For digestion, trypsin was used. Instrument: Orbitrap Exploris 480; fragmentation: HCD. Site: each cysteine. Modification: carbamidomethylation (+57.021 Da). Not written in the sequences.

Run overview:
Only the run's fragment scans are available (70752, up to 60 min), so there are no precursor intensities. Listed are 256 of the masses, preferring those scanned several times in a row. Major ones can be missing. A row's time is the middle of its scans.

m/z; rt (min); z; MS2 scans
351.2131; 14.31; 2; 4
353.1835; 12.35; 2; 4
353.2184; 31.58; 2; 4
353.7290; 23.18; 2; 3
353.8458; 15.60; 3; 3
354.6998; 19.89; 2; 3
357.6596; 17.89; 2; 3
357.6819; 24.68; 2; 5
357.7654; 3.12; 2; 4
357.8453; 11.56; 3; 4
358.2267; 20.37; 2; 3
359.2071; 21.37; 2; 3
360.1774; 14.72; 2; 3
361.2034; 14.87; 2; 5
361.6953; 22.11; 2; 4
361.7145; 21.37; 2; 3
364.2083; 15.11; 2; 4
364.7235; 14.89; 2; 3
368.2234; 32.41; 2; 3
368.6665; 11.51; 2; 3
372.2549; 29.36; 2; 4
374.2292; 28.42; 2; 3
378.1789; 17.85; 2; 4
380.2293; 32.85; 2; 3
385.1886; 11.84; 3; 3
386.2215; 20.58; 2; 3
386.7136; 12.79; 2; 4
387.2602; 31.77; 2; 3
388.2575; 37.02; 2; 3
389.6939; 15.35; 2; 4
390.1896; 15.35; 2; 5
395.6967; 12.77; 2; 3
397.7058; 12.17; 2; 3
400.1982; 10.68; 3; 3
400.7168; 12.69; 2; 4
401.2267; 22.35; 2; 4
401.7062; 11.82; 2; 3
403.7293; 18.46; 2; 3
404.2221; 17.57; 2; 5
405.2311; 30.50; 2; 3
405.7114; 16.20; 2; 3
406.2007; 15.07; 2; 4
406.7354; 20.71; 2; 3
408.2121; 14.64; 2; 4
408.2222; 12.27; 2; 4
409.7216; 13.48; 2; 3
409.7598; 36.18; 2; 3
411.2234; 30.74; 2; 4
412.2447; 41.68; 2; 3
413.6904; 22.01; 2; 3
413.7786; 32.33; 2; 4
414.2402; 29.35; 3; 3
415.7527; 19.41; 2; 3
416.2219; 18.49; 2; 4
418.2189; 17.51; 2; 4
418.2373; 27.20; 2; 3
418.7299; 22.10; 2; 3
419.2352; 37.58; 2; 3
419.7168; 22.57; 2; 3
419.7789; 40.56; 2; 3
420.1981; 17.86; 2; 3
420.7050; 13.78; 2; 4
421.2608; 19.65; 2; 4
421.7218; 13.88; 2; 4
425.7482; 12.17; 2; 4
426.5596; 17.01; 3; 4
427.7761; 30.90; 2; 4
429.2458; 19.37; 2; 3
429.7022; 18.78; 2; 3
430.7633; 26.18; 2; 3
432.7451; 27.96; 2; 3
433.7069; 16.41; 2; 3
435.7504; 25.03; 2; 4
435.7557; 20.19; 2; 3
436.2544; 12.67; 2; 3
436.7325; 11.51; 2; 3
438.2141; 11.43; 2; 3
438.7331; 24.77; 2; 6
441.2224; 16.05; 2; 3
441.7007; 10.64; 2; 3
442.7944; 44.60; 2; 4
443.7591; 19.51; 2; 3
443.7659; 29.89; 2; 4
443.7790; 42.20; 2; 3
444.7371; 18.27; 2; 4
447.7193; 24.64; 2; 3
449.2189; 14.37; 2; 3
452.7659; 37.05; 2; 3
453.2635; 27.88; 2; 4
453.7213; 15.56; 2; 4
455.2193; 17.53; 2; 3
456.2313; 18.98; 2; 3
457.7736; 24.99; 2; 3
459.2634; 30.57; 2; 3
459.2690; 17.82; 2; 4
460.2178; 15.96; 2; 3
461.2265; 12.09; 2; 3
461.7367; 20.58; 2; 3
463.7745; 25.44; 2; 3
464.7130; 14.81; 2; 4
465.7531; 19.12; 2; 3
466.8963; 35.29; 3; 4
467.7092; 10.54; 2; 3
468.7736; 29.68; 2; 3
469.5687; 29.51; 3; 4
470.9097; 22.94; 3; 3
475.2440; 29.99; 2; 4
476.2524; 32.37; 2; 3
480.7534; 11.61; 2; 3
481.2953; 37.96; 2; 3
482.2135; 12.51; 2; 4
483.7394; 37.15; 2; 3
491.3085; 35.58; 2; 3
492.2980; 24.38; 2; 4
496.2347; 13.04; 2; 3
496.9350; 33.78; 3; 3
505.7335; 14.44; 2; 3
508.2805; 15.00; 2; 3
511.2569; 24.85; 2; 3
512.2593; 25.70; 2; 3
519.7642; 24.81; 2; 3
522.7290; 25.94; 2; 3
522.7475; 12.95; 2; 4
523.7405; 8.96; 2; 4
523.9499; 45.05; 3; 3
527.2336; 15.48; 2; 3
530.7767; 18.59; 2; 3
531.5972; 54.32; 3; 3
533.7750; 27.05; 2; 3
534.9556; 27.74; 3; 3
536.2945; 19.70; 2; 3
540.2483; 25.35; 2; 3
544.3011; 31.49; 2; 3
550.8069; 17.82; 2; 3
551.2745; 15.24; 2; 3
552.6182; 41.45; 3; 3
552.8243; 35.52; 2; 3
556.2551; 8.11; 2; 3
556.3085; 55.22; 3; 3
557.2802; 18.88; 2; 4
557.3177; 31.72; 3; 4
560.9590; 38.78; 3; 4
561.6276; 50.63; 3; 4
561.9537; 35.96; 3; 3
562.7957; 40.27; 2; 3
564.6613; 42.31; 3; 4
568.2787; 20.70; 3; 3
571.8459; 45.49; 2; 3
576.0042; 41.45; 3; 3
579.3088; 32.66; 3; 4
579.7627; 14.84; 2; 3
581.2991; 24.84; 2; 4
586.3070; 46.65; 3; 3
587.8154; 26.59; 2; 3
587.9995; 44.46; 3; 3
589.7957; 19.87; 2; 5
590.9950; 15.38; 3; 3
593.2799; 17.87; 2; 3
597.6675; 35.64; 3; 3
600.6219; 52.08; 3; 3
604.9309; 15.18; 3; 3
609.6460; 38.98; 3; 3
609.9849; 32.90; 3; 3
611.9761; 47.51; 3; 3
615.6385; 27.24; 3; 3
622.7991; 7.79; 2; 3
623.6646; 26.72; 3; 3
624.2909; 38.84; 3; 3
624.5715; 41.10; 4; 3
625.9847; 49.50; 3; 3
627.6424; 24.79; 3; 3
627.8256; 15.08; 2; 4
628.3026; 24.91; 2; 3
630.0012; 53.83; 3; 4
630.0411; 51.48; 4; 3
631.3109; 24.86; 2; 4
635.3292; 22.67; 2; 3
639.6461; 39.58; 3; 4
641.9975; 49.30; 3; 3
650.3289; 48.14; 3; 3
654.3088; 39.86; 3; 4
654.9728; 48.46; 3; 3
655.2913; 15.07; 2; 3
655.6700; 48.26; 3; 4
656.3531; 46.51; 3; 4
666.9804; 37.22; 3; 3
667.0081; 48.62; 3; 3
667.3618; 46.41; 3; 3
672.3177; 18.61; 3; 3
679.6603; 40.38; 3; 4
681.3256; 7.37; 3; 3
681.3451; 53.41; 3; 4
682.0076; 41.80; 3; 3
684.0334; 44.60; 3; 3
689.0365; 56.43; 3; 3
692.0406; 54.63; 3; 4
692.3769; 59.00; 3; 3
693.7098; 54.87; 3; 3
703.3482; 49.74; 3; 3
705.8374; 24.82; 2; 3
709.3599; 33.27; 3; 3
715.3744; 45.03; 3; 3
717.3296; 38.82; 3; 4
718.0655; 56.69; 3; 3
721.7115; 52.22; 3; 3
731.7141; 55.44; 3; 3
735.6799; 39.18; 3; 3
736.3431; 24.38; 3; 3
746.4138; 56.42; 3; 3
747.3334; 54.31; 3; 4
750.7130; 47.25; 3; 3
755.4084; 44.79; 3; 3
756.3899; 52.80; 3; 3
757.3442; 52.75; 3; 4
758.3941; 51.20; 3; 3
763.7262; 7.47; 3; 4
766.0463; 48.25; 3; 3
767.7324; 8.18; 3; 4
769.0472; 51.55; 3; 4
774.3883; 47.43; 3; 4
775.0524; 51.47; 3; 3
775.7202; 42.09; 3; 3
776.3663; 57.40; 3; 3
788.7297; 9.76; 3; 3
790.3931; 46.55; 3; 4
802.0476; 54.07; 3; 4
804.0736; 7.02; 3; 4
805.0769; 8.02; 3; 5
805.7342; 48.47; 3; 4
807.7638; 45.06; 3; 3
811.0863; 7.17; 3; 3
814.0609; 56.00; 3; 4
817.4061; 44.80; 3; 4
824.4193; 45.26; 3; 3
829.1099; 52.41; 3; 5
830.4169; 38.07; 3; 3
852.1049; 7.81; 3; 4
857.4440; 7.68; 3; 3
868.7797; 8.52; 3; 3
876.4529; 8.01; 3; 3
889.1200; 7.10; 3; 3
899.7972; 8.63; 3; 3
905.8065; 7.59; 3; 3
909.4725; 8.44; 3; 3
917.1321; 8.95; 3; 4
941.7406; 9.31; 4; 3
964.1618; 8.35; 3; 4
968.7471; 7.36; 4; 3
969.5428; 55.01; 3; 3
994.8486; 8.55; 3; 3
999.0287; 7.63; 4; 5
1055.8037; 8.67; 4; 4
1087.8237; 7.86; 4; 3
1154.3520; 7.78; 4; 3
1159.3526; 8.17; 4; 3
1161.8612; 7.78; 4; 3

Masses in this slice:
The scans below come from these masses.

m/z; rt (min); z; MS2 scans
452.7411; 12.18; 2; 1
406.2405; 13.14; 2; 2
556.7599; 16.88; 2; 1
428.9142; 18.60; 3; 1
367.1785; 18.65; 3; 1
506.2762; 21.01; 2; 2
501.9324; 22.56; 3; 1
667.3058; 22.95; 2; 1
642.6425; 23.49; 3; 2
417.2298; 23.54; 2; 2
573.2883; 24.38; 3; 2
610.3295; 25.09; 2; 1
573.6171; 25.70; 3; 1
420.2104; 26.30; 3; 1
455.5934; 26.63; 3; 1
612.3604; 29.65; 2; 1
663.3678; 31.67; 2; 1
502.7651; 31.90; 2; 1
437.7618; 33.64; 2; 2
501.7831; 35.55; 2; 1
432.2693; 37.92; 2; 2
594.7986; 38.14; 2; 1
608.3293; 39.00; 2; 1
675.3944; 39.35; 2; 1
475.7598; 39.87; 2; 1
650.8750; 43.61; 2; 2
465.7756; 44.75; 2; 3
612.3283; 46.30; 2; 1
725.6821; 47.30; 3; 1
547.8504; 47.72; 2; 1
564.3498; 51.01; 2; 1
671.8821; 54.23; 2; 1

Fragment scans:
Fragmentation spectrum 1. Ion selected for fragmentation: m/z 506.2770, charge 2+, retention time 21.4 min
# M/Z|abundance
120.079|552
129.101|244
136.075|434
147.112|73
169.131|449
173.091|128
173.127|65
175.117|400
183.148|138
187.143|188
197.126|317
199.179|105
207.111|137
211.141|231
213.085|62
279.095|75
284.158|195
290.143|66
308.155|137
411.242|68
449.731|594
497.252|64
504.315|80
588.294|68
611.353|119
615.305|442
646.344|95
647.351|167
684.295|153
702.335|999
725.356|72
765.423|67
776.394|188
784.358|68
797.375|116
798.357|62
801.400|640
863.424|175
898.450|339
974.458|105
Assignment: IPVSPEVDR (confidence 99%)
Peak annotations:
175.117 y1 +R
290.143 y2 +D
615.305 y5 +PEV
308.155 y5++
702.335 y6 +S
801.400 y7 +V
898.450 y8 +P
449.731 y8++
211.141 b2 +IP
183.148 a2
169.131 internal-PV-CO
197.126 internal-PV
284.158 internal-PVS

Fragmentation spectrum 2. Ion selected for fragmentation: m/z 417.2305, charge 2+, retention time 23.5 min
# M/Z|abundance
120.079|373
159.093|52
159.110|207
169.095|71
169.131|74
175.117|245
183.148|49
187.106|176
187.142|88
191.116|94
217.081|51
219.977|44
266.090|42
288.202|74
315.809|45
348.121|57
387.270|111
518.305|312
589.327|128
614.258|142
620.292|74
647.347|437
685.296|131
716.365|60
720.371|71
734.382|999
Assignment: VSEMVLR (confidence 99%)
Peak annotations:
175.117 y1 +R
288.202 y2 +L
387.270 y3 +V
518.305 y4 +M
647.347 y5 +E
734.382 y6 +S
187.106 b2 +VS
716.365 y6-H2O
169.095 b2-H2O
159.110 a2
217.081 internal-SE
348.121 internal-SEM

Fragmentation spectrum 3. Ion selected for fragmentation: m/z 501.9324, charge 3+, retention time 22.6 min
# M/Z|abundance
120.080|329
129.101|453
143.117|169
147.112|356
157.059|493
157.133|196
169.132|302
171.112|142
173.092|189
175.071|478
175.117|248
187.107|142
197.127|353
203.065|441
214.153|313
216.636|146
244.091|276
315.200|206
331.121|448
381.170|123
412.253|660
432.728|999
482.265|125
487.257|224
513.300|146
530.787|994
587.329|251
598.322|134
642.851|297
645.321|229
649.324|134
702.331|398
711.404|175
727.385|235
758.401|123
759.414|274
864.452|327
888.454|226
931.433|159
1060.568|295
Assignment: SN(deam)QIPVHDVTPPAK (confidence 90%)
Peak annotations:
147.112 y1 +K
315.200 y3 +PA
412.253 y4 +P
513.300 y5 +T
727.385 y7 +DV
864.452 y8 +H
432.728 y8++
482.265 y9++ +V
1060.568 y10 +P
530.787 y10++
587.329 y11++ +I
203.065 b2 +SN(deam)
331.121 b3 +Q
129.101 y1-H2O
642.851 y12-NH3++
175.071 a2
169.132 internal-PV-CO
197.127 internal-PV
244.091 internal-N(deam)Q
649.324 internal-PVHDVT

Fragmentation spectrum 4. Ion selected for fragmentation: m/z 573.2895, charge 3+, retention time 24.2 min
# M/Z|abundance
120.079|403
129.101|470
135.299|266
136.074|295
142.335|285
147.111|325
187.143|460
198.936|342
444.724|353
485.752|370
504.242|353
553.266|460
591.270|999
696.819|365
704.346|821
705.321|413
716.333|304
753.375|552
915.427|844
Assignment: SSQHIYAQVISADGNK (confidence 90%)
Peak annotations:
147.111 y1 +K
504.242 y5
591.270 y6 +S
704.346 y7 +I
553.266 b5
716.333 b6 +Y
915.427 b8 +AQ
129.101 y1-H2O
136.074 Y immonium

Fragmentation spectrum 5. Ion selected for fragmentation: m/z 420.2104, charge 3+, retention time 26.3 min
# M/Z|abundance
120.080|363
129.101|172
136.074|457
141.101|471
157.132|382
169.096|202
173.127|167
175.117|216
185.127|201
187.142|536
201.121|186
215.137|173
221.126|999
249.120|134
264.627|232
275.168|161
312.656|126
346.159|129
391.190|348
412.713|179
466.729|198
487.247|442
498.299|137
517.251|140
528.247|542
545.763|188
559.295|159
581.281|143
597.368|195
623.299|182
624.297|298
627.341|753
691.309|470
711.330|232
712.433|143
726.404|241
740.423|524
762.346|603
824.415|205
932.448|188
Assignment: PAGTGLAYHSER (confidence 99%)
Peak annotations:
175.117 y1 +R
391.190 y3 +SE
528.247 y4 +H
264.627 y4++
691.309 y5 +Y
346.159 y5++
762.346 y6 +A
932.448 y8 +GL
466.729 y8++
517.251 y9++ +T
545.763 y10++ +G
581.281 y11++ +A
169.096 b2 +PA
141.101 a2
136.074 Y immonium

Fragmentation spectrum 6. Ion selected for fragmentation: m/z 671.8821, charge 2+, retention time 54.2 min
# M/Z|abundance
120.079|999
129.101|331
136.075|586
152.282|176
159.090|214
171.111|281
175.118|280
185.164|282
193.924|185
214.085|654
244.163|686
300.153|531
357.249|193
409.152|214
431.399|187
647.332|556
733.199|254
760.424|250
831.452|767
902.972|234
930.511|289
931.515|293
Assignment: IGELVAIPMLMR (confidence 99%)
Peak annotations:
175.118 y1 +R
647.332 y5
831.452 y7 +AI
930.511 y8 +V
171.111 b2 +IG
300.153 b3 +E
931.515 y8 13C

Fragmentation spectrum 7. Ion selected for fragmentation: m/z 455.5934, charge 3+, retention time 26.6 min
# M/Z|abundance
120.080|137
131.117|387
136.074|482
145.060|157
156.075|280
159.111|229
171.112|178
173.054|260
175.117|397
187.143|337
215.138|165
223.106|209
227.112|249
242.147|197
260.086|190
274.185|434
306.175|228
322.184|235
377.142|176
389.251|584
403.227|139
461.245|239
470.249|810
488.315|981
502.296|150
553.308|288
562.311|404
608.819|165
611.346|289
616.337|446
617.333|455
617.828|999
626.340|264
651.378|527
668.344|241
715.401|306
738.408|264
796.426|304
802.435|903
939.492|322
Assignment: IQALHSVNVEVR (confidence 99%)
Peak annotations:
175.117 y1 +R
274.185 y2 +V
403.227 y3 +E
502.296 y4 +V
616.337 y5 +N
715.401 y6 +V
802.435 y7 +S
939.492 y8 +H
470.249 y8++
562.311 y10++ +AL
626.340 y11++ +Q
242.147 b2 +IQ
461.245 y8-H2O++
553.308 y10-H2O++
617.333 y11-H2O++
617.828 y11-NH3++
322.184 internal-ALH
Likely interfering peptide: DGSYVTLR, charge 2, m/z 455.74; its peaks: b2 173.054, b3 260.086, y4 488.315, y5 651.378, y6 738.408

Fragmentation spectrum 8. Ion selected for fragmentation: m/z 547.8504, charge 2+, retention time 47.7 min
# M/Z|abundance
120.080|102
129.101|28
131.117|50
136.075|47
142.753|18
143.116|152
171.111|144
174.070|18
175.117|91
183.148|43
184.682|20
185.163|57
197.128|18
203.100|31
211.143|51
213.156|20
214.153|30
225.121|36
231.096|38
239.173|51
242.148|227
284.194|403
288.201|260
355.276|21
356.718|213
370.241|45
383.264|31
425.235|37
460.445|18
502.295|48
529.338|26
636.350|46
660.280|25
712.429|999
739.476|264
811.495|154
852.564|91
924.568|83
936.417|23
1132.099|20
Assignment: GIIVPIVDLR (confidence 99%)
Peak annotations:
175.117 y1 +R
288.201 y2 +L
502.295 y4 +VD
712.429 y6 +PI
356.718 y6++
811.495 y7 +V
171.111 b2 +GI
284.194 b3 +I
383.264 b4 +V
143.116 a2
183.148 internal-PI-CO
185.163 internal-IV-CO
197.128 internal-VP
211.143 internal-PI
213.156 internal-IV
425.235 internal-PIVD

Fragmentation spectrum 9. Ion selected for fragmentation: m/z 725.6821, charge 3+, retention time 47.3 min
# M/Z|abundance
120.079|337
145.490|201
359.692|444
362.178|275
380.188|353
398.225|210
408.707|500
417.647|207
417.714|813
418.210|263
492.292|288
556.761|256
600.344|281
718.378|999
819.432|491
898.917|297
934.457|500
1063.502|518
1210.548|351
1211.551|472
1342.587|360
Assignment: ELHGFIHMFEDTPEFVAR (confidence 90%)
Peak annotations:
492.292 y4
718.378 y6 +PE
359.692 y6++
819.432 y7 +T
934.457 y8 +D
1063.502 y9 +E
1210.548 y10 +F
380.188 b3 +ELH
417.714 b7++
556.761 b9++ +MF
362.178 b3-H2O
408.707 b7-H2O++
120.079 F immonium
1211.551 y10 13C

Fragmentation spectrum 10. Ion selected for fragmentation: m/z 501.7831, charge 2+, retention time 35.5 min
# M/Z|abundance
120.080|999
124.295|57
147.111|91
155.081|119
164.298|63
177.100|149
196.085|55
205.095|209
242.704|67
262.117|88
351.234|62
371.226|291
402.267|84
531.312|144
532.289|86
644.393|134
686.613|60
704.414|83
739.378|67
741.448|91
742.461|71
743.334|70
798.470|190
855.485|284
Assignment: FGGPIEALAK (confidence 99%)
Peak annotations:
147.111 y1 +K
402.267 y4 +ALA
531.312 y5 +E
644.393 y6 +I
741.448 y7 +P
371.226 y7++
798.470 y8 +G
855.485 y9 +G
205.095 b2 +FG
262.117 b3 +G
177.100 a2
155.081 internal-GP
120.080 F immonium

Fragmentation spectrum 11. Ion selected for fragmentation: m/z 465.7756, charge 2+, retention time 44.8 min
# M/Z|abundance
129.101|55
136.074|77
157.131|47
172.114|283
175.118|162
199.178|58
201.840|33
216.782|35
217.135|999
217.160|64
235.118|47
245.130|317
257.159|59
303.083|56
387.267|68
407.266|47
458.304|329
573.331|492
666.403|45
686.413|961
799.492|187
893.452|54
Assignment: MLLDALVR (confidence 99%)
Peak annotations:
175.118 y1 +R
387.267 y3 +LV
458.304 y4 +A
573.331 y5 +D
686.413 y6 +L
799.492 y7 +L
245.130 b2 +ML
257.159 y2-NH3
217.135 a2

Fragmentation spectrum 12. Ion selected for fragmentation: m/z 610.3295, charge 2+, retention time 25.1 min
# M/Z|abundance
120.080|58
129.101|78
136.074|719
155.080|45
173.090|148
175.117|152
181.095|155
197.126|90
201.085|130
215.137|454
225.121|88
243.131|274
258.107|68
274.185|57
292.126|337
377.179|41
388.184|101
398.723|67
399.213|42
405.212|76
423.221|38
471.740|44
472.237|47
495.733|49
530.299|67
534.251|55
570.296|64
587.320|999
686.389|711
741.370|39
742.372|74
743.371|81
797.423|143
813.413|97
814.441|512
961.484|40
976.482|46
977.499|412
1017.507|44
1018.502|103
Assignment: ELYQVGQQVR (confidence 90%)
Peak annotations:
175.117 y1 +R
274.185 y2 +V
530.299 y4 +QQ
587.320 y5 +G
686.389 y6 +V
814.441 y7 +Q
977.499 y8 +Y
243.131 b2 +EL
534.251 b4 +YQ
570.296 y5-NH3
797.423 y7-NH3
399.213 y7-NH3++
225.121 b2-H2O
388.184 b3-H2O
215.137 a2
292.126 internal-YQ
405.212 internal-LYQ
136.074 Y immonium

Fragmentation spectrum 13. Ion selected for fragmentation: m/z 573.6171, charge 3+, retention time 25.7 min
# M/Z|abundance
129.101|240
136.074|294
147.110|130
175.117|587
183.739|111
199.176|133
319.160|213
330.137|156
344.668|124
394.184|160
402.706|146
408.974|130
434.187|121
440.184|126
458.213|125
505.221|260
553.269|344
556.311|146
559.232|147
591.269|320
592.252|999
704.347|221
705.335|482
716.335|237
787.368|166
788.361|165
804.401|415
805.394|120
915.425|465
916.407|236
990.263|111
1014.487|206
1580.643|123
Against scan 4, this peptide measures about 0.98 Da heavier. The peaks in common include scan 4's b5, b6, b8 and y1. Shifted by that mass: scan 4's y5 to 505.221, y6 to 592.252, y7 to 705.335.
Assignment: SSQHIYAQVISADGN(deam)K (confidence 98%)
Peak annotations:
147.110 y1 +K
319.160 y3 +GN(deam)
434.187 y4 +D
505.221 y5 +A
592.252 y6 +S
705.335 y7 +I
804.401 y8 +V
402.706 y8++
440.184 b4
553.269 b5 +I
716.335 b6 +Y
787.368 b7 +A
394.184 b7++
915.425 b8 +Q
458.213 b8++
1014.487 b9 +V
129.101 y1-H2O
136.074 Y immonium

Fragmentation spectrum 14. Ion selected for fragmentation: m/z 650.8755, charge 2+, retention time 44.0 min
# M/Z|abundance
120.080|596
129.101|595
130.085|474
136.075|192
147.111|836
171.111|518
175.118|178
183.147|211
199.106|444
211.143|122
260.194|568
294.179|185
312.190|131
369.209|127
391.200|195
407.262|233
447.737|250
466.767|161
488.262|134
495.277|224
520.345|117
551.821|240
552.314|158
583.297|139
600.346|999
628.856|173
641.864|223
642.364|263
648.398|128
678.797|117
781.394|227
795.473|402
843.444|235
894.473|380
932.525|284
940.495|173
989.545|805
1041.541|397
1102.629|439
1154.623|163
Assignment: TPLGHFQLFLK (confidence 99%)
Peak annotations:
147.111 y1 +K
260.194 y2 +L
407.262 y3 +F
520.345 y4 +L
648.398 y5 +Q
795.473 y6 +F
932.525 y7 +H
466.767 y7++
989.545 y8 +G
495.277 y8++
1102.629 y9 +L
551.821 y9++
600.346 y10++ +P
199.106 b2 +TP
312.190 b3 +L
369.209 b4 +G
781.394 b7 +HFQ
391.200 b7++
894.473 b8 +L
447.737 b8++
1041.541 b9 +F
1154.623 b10 +L
129.101 y1-H2O
130.085 y1-NH3
294.179 b3-H2O
488.262 b5-H2O
171.111 a2
641.864 p-H2O++
183.147 internal-PL-CO
211.143 internal-PL
120.080 F immonium
642.364 p-H2O++ 13C

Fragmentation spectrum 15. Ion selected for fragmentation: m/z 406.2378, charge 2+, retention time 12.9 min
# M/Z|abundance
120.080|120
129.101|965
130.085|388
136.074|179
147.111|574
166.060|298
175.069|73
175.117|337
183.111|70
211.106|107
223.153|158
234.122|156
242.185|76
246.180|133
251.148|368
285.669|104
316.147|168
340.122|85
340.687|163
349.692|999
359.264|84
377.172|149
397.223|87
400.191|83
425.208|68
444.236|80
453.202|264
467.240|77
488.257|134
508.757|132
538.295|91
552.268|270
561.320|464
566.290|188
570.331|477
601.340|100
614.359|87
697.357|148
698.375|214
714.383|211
Assignment: IHSDIVK (confidence 80%)
Peak annotations:
147.111 y1 +K
246.180 y2 +V
359.264 y3 +I
561.320 y5 +SD
698.375 y6 +H
349.692 y6++
251.148 b2 +IH
453.202 b4 +SD
566.290 b5 +I
129.101 y1-H2O
130.085 y1-NH3
340.687 y6-H2O++
223.153 a2
425.208 a4
538.295 a5
397.223 p-H2O++
316.147 internal-SDI
340.122 internal-HSD

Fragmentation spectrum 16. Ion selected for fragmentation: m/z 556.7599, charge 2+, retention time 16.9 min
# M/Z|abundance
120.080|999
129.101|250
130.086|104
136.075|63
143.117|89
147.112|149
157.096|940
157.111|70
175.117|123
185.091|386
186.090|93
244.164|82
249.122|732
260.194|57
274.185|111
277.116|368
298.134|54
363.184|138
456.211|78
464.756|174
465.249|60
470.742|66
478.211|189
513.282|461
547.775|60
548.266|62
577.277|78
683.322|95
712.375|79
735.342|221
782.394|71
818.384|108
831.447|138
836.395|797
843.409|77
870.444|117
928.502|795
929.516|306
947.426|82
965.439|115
Assignment: FETGTVDTDK (confidence 99%)
Peak annotations:
147.112 y1 +K
363.184 y3 +TD
478.211 y4 +D
577.277 y5 +V
735.342 y7 +GT
836.395 y8 +T
965.439 y9 +E
277.116 b2 +FE
129.101 y1-H2O
130.086 y1-NH3
818.384 y8-H2O
947.426 y9-H2O
249.122 a2
120.080 F immonium

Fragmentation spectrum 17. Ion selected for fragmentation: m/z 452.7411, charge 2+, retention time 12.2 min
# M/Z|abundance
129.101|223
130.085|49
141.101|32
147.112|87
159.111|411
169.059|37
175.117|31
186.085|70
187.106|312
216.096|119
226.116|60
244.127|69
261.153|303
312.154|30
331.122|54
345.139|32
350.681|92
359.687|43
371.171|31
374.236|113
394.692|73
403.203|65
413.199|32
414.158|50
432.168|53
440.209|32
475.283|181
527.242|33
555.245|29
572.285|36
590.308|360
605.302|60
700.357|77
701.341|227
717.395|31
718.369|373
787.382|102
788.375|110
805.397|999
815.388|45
Assignment: VSQDTLNK (confidence 99%)
Peak annotations:
147.112 y1 +K
261.153 y2 +N
374.236 y3 +L
475.283 y4 +T
590.308 y5 +D
718.369 y6 +Q
359.687 y6++
805.397 y7 +S
403.203 y7++
187.106 b2 +VS
129.101 y1-H2O
130.085 y1-NH3
244.127 y2-NH3
700.357 y6-H2O
701.341 y6-NH3
350.681 y6-H2O++
787.382 y7-H2O
788.375 y7-NH3
394.692 y7-NH3++
159.111 a2
216.096 internal-SQ
331.122 internal-SQD
345.139 internal-QDT
432.168 internal-SQDT

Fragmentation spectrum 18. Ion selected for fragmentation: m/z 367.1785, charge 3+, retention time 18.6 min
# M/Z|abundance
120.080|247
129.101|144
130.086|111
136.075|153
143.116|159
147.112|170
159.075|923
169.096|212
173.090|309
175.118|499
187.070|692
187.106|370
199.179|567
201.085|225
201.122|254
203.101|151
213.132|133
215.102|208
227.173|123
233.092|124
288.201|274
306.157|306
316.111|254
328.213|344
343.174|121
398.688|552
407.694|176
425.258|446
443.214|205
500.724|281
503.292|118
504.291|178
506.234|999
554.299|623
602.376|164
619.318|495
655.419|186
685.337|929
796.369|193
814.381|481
Assignment: VDAEMEHLR (confidence 99%)
Peak annotations:
175.118 y1 +R
288.201 y2 +L
425.258 y3 +H
213.132 y3++
554.299 y4 +E
685.337 y5 +M
343.174 y5++
814.381 y6 +E
407.694 y6++
443.214 y7++ +A
500.724 y8++ +D
215.102 b2 +VD
796.369 y6-H2O
398.688 y6-H2O++
187.106 a2
159.075 internal-DA-CO
173.090 internal-AE-CO
187.070 internal-DA
201.085 internal-AE
316.111 internal-DAE

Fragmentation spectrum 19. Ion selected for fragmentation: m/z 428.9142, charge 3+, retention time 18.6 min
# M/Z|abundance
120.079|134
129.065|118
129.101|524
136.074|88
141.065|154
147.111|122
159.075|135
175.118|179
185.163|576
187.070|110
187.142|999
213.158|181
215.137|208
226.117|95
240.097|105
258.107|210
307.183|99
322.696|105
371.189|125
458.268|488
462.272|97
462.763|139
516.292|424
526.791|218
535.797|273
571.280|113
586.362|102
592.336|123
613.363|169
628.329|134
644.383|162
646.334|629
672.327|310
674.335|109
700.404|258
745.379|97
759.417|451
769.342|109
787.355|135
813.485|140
Assignment: unassigned

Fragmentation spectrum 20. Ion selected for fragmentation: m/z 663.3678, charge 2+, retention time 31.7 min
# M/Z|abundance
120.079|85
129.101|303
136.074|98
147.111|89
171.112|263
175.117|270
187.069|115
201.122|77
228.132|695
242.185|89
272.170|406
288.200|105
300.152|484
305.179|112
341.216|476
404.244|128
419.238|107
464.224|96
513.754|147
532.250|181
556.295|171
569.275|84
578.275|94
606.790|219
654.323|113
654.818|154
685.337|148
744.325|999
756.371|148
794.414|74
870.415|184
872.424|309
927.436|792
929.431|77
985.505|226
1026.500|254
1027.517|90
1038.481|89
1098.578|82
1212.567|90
Assignment: LNILKPDMEPR (confidence 99%)
Peak annotations:
175.117 y1 +R
272.170 y2 +P
532.250 y4 +ME
744.325 y6 +PD
872.424 y7 +K
985.505 y8 +L
1098.578 y9 +I
228.132 b2 +LN
341.216 b3 +I
242.185 internal-LK

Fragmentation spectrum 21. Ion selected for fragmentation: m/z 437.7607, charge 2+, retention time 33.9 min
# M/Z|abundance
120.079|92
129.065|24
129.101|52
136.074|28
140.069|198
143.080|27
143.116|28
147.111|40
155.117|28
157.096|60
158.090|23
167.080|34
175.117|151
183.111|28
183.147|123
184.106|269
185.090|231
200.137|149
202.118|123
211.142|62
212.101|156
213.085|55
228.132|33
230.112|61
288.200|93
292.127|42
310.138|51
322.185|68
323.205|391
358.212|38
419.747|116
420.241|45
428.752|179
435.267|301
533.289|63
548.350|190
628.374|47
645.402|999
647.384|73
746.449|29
Assignment: QTPLFLR (confidence 99%)
Peak annotations:
175.117 y1 +R
288.200 y2 +L
435.267 y3 +F
548.350 y4 +L
645.402 y5 +P
323.205 y5++
746.449 y6 +T
230.112 b2 +QT
158.090 y1-NH3
628.374 y5-NH3
212.101 b2-H2O
213.085 b2-NH3
310.138 b3-NH3
202.118 a2
428.752 p-H2O++
183.147 internal-PL-CO
211.142 internal-PL
358.212 internal-PLF
120.079 F immonium

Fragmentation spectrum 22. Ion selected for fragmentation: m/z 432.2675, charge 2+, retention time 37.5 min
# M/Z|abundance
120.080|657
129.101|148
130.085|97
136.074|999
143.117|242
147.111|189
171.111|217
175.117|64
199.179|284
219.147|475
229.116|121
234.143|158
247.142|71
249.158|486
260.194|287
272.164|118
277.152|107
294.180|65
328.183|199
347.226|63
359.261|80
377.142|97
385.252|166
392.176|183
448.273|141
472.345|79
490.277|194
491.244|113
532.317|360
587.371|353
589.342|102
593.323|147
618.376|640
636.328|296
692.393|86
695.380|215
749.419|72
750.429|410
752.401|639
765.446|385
Assignment: LYDLVLK (confidence 99%)
Peak annotations:
147.111 y1 +K
260.194 y2 +L
359.261 y3 +V
472.345 y4 +L
587.371 y5 +D
750.429 y6 +Y
277.152 b2 +LY
392.176 b3 +D
129.101 y1-H2O
130.085 y1-NH3
249.158 a2
328.183 internal-DLV
491.244 internal-YDLV
136.074 Y immonium

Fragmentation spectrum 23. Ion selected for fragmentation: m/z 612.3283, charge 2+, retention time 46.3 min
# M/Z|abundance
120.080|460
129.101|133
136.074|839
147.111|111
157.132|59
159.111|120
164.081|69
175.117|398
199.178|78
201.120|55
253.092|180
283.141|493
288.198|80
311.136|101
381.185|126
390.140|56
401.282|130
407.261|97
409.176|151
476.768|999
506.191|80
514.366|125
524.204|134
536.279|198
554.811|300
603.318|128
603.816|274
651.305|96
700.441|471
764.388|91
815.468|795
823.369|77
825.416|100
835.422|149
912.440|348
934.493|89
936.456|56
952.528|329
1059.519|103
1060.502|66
Assignment: N(deam)GVHDWLLLR (confidence 99%)
Peak annotations:
175.117 y1 +R
288.198 y2 +L
401.282 y3 +L
514.366 y4 +L
700.441 y5 +W
815.468 y6 +D
952.528 y7 +H
476.768 y7++
554.811 y9++ +GV
409.176 b4
524.204 b5 +D
823.369 b7 +WL
936.456 b8 +L
506.191 b5-H2O
381.185 a4
603.318 p-H2O++
603.816 p-NH3++
253.092 internal-HD

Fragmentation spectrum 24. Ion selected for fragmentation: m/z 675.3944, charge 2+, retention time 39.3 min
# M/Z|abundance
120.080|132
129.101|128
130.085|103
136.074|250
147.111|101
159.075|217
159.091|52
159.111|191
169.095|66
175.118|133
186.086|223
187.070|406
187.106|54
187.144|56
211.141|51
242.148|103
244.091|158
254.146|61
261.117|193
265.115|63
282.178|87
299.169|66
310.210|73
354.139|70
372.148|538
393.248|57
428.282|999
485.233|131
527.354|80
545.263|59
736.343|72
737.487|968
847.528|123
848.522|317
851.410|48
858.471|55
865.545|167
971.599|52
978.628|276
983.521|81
Assignment: DAGQIQPLVPALK (confidence 99%)
Peak annotations:
147.111 y1 +K
428.282 y4 +PAL
527.354 y5 +V
737.487 y7 +PL
865.545 y8 +Q
978.628 y9 +I
187.070 b2 +DA
244.091 b3 +G
372.148 b4 +Q
485.233 b5 +I
129.101 y1-H2O
130.085 y1-NH3
848.522 y8-NH3
354.139 b4-H2O
159.075 a2
169.095 internal-PA
186.086 internal-GQ
211.141 internal-PL
242.148 internal-QI
282.178 internal-PAL
299.169 internal-GQI
310.210 internal-PLV

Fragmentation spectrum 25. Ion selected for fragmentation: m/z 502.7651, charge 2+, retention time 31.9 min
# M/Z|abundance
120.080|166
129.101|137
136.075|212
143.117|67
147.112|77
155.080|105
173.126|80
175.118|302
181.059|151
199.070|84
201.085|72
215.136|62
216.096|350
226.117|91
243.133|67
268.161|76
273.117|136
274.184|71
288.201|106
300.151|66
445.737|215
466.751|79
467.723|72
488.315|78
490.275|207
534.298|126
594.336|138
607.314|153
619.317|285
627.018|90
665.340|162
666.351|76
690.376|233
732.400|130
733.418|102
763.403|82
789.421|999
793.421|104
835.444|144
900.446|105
Assignment: SQGLEAMIR (confidence 99%)
Peak annotations:
175.118 y1 +R
288.201 y2 +I
490.275 y4 +AM
619.317 y5 +E
732.400 y6 +L
789.421 y7 +G
216.096 b2 +SQ
273.117 b3 +G
900.446 y8-NH3
199.070 b2-NH3
201.085 internal-EA
215.136 internal-LE-CO
243.133 internal-LE
300.151 internal-GLE

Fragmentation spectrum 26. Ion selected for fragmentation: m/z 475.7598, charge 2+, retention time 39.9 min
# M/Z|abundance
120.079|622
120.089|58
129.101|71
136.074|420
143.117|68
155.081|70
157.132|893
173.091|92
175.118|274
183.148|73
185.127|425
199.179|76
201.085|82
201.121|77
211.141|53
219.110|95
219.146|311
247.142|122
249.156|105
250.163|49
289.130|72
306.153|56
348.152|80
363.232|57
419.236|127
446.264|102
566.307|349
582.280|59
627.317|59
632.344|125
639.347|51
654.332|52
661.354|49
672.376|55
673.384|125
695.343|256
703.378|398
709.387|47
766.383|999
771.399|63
Assignment: ALAEFIMR (confidence 99%)
Peak annotations:
175.118 y1 +R
306.153 y2 +M
419.236 y3 +I
566.307 y4 +F
695.343 y5 +E
766.383 y6 +A
185.127 b2 +AL
289.130 y2-NH3
157.132 a2
173.091 internal-AE-CO
201.085 internal-AE
348.152 internal-AEF
120.079 F immonium

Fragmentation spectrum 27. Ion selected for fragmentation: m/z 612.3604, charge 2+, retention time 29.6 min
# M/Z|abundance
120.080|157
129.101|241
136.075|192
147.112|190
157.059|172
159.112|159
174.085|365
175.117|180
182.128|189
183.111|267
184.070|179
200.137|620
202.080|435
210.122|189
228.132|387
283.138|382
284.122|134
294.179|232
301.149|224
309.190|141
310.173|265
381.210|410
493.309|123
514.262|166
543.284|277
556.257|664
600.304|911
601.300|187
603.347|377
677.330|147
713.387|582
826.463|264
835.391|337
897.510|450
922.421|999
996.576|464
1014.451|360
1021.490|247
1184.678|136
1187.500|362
Assignment: QVVALIGPNGAGK (confidence 99%)
Peak annotations:
147.112 y1 +K
543.284 y6
600.304 y7 +G
713.387 y8 +I
826.463 y9 +L
897.510 y10 +A
996.576 y11 +V
228.132 b2 +QV
129.101 y1-H2O
210.122 b2-H2O
309.190 b3-H2O
310.173 b3-NH3
381.210 b4-NH3
493.309 b5-H2O
200.137 a2
603.347 p-H2O++
Likely interfering peptide: NSVSGTYGYFK, charge 2, m/z 611.79; its peaks: b2 202.080, y2 294.179, b3 301.149, y4 514.262, y7 835.391, y8 922.421, y9 1021.490

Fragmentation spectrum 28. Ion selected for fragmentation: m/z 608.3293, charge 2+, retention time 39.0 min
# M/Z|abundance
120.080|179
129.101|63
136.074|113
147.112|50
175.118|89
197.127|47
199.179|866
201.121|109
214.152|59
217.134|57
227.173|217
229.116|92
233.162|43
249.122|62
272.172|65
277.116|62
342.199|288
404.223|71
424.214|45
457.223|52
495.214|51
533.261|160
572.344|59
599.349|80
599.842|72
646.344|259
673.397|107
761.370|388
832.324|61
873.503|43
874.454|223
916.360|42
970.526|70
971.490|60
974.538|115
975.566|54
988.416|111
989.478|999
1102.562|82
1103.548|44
Assignment: LIDLDIETAGR (confidence 90%)
Peak annotations:
175.118 y1 +R
404.223 y4 +TAG
533.261 y5 +E
646.344 y6 +I
761.370 y7 +D
874.454 y8 +L
989.478 y9 +D
1102.562 y10 +I
227.173 b2 +LI
342.199 b3 +D
199.179 a2
201.121 internal-ID-CO
229.116 internal-ID
457.223 internal-IDLD

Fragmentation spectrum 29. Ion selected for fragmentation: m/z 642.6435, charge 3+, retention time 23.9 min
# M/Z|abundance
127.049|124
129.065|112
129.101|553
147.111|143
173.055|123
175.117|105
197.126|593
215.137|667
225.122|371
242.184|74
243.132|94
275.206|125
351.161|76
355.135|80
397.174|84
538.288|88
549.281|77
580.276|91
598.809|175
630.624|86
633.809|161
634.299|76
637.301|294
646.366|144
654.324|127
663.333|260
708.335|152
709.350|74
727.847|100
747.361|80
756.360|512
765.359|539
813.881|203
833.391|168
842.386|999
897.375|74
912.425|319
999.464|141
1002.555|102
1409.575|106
Assignment: not identified

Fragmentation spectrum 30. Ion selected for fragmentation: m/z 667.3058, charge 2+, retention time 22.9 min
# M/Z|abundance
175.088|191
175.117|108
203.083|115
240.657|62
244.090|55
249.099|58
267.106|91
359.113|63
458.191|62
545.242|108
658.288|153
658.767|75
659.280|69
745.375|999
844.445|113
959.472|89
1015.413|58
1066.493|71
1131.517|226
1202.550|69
Assignment: MAGDDVPAEVSSR (confidence 99%)
Peak annotations:
175.117 y1 +R
745.375 y7
844.445 y8 +V
959.472 y9 +D
1131.517 y11 +GD
1202.550 y12 +A
203.083 b2 +MA
175.088 a2
658.288 p-H2O++
244.090 internal-AGD

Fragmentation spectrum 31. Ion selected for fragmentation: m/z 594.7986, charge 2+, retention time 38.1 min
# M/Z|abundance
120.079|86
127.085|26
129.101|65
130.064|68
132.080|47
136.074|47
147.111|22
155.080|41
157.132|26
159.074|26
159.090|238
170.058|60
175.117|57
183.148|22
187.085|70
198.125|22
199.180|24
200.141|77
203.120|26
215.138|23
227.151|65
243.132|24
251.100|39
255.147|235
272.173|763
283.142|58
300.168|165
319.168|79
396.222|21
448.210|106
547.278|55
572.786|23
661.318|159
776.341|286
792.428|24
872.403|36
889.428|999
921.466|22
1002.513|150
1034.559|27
Assignment: WILDNVEGSR (confidence 90%)
Peak annotations:
175.117 y1 +R
319.168 y3 +GS
448.210 y4 +E
547.278 y5 +V
661.318 y6 +N
776.341 y7 +D
889.428 y8 +L
1002.513 y9 +I
300.168 b2 +WI
872.403 y8-NH3
272.173 a2
159.090 W immonium

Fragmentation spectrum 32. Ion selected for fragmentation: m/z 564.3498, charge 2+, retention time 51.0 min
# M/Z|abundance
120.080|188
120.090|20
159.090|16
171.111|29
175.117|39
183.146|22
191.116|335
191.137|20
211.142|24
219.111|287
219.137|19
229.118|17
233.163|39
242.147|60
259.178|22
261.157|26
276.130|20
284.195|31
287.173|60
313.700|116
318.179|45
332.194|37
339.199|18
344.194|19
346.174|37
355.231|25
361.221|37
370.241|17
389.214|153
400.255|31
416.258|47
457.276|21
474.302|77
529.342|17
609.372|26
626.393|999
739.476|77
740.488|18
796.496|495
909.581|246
Assignment: AFLGLPIGAIR (confidence 99%)
Peak annotations:
175.117 y1 +R
416.258 y4 +GAI
529.342 y5 +I
626.393 y6 +P
313.700 y6++
739.476 y7 +L
370.241 y7++
796.496 y8 +G
909.581 y9 +L
219.111 b2 +AF
332.194 b3 +L
389.214 b4 +G
609.372 y6-NH3
191.116 a2
361.221 a4
171.111 internal-LG
183.146 internal-LP-CO
211.142 internal-LP
233.163 internal-FL-CO
242.147 internal-IGA
261.157 internal-FL
284.195 internal-LGL
318.179 internal-FLG
339.199 internal-PIGA
355.231 internal-IGAI
120.080 F immonium

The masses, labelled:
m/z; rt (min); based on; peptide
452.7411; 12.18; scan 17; VSQDTLNK
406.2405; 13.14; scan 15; IHSDIVK (uncertain)
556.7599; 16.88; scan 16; FETGTVDTDK
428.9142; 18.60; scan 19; not assigned
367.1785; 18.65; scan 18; VDAEMEHLR
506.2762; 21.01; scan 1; IPVSPEVDR
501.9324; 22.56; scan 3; SN(deam)QIPVHDVTPPAK
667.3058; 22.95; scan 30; MAGDDVPAEVSSR
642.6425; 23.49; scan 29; not assigned
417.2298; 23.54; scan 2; VSEMVLR
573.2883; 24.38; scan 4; SSQHIYAQVISADGNK
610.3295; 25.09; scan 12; ELYQVGQQVR
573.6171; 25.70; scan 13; SSQHIYAQVISADGN(deam)K
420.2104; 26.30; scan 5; PAGTGLAYHSER
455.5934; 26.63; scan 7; IQALHSVNVEVR
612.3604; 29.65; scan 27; QVVALIGPNGAGK
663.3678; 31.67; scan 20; LNILKPDMEPR
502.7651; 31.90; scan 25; SQGLEAMIR
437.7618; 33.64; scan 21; QTPLFLR
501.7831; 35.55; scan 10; FGGPIEALAK
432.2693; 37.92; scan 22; LYDLVLK
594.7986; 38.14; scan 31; WILDNVEGSR
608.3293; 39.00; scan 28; LIDLDIETAGR
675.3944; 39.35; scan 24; DAGQIQPLVPALK
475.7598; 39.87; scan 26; ALAEFIMR
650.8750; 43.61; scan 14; TPLGHFQLFLK
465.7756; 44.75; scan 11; MLLDALVR
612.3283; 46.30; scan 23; N(deam)GVHDWLLLR
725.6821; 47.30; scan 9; ELHGFIHMFEDTPEFVAR
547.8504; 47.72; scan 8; GIIVPIVDLR
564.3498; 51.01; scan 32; AFLGLPIGAIR
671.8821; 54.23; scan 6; IGELVAIPMLMR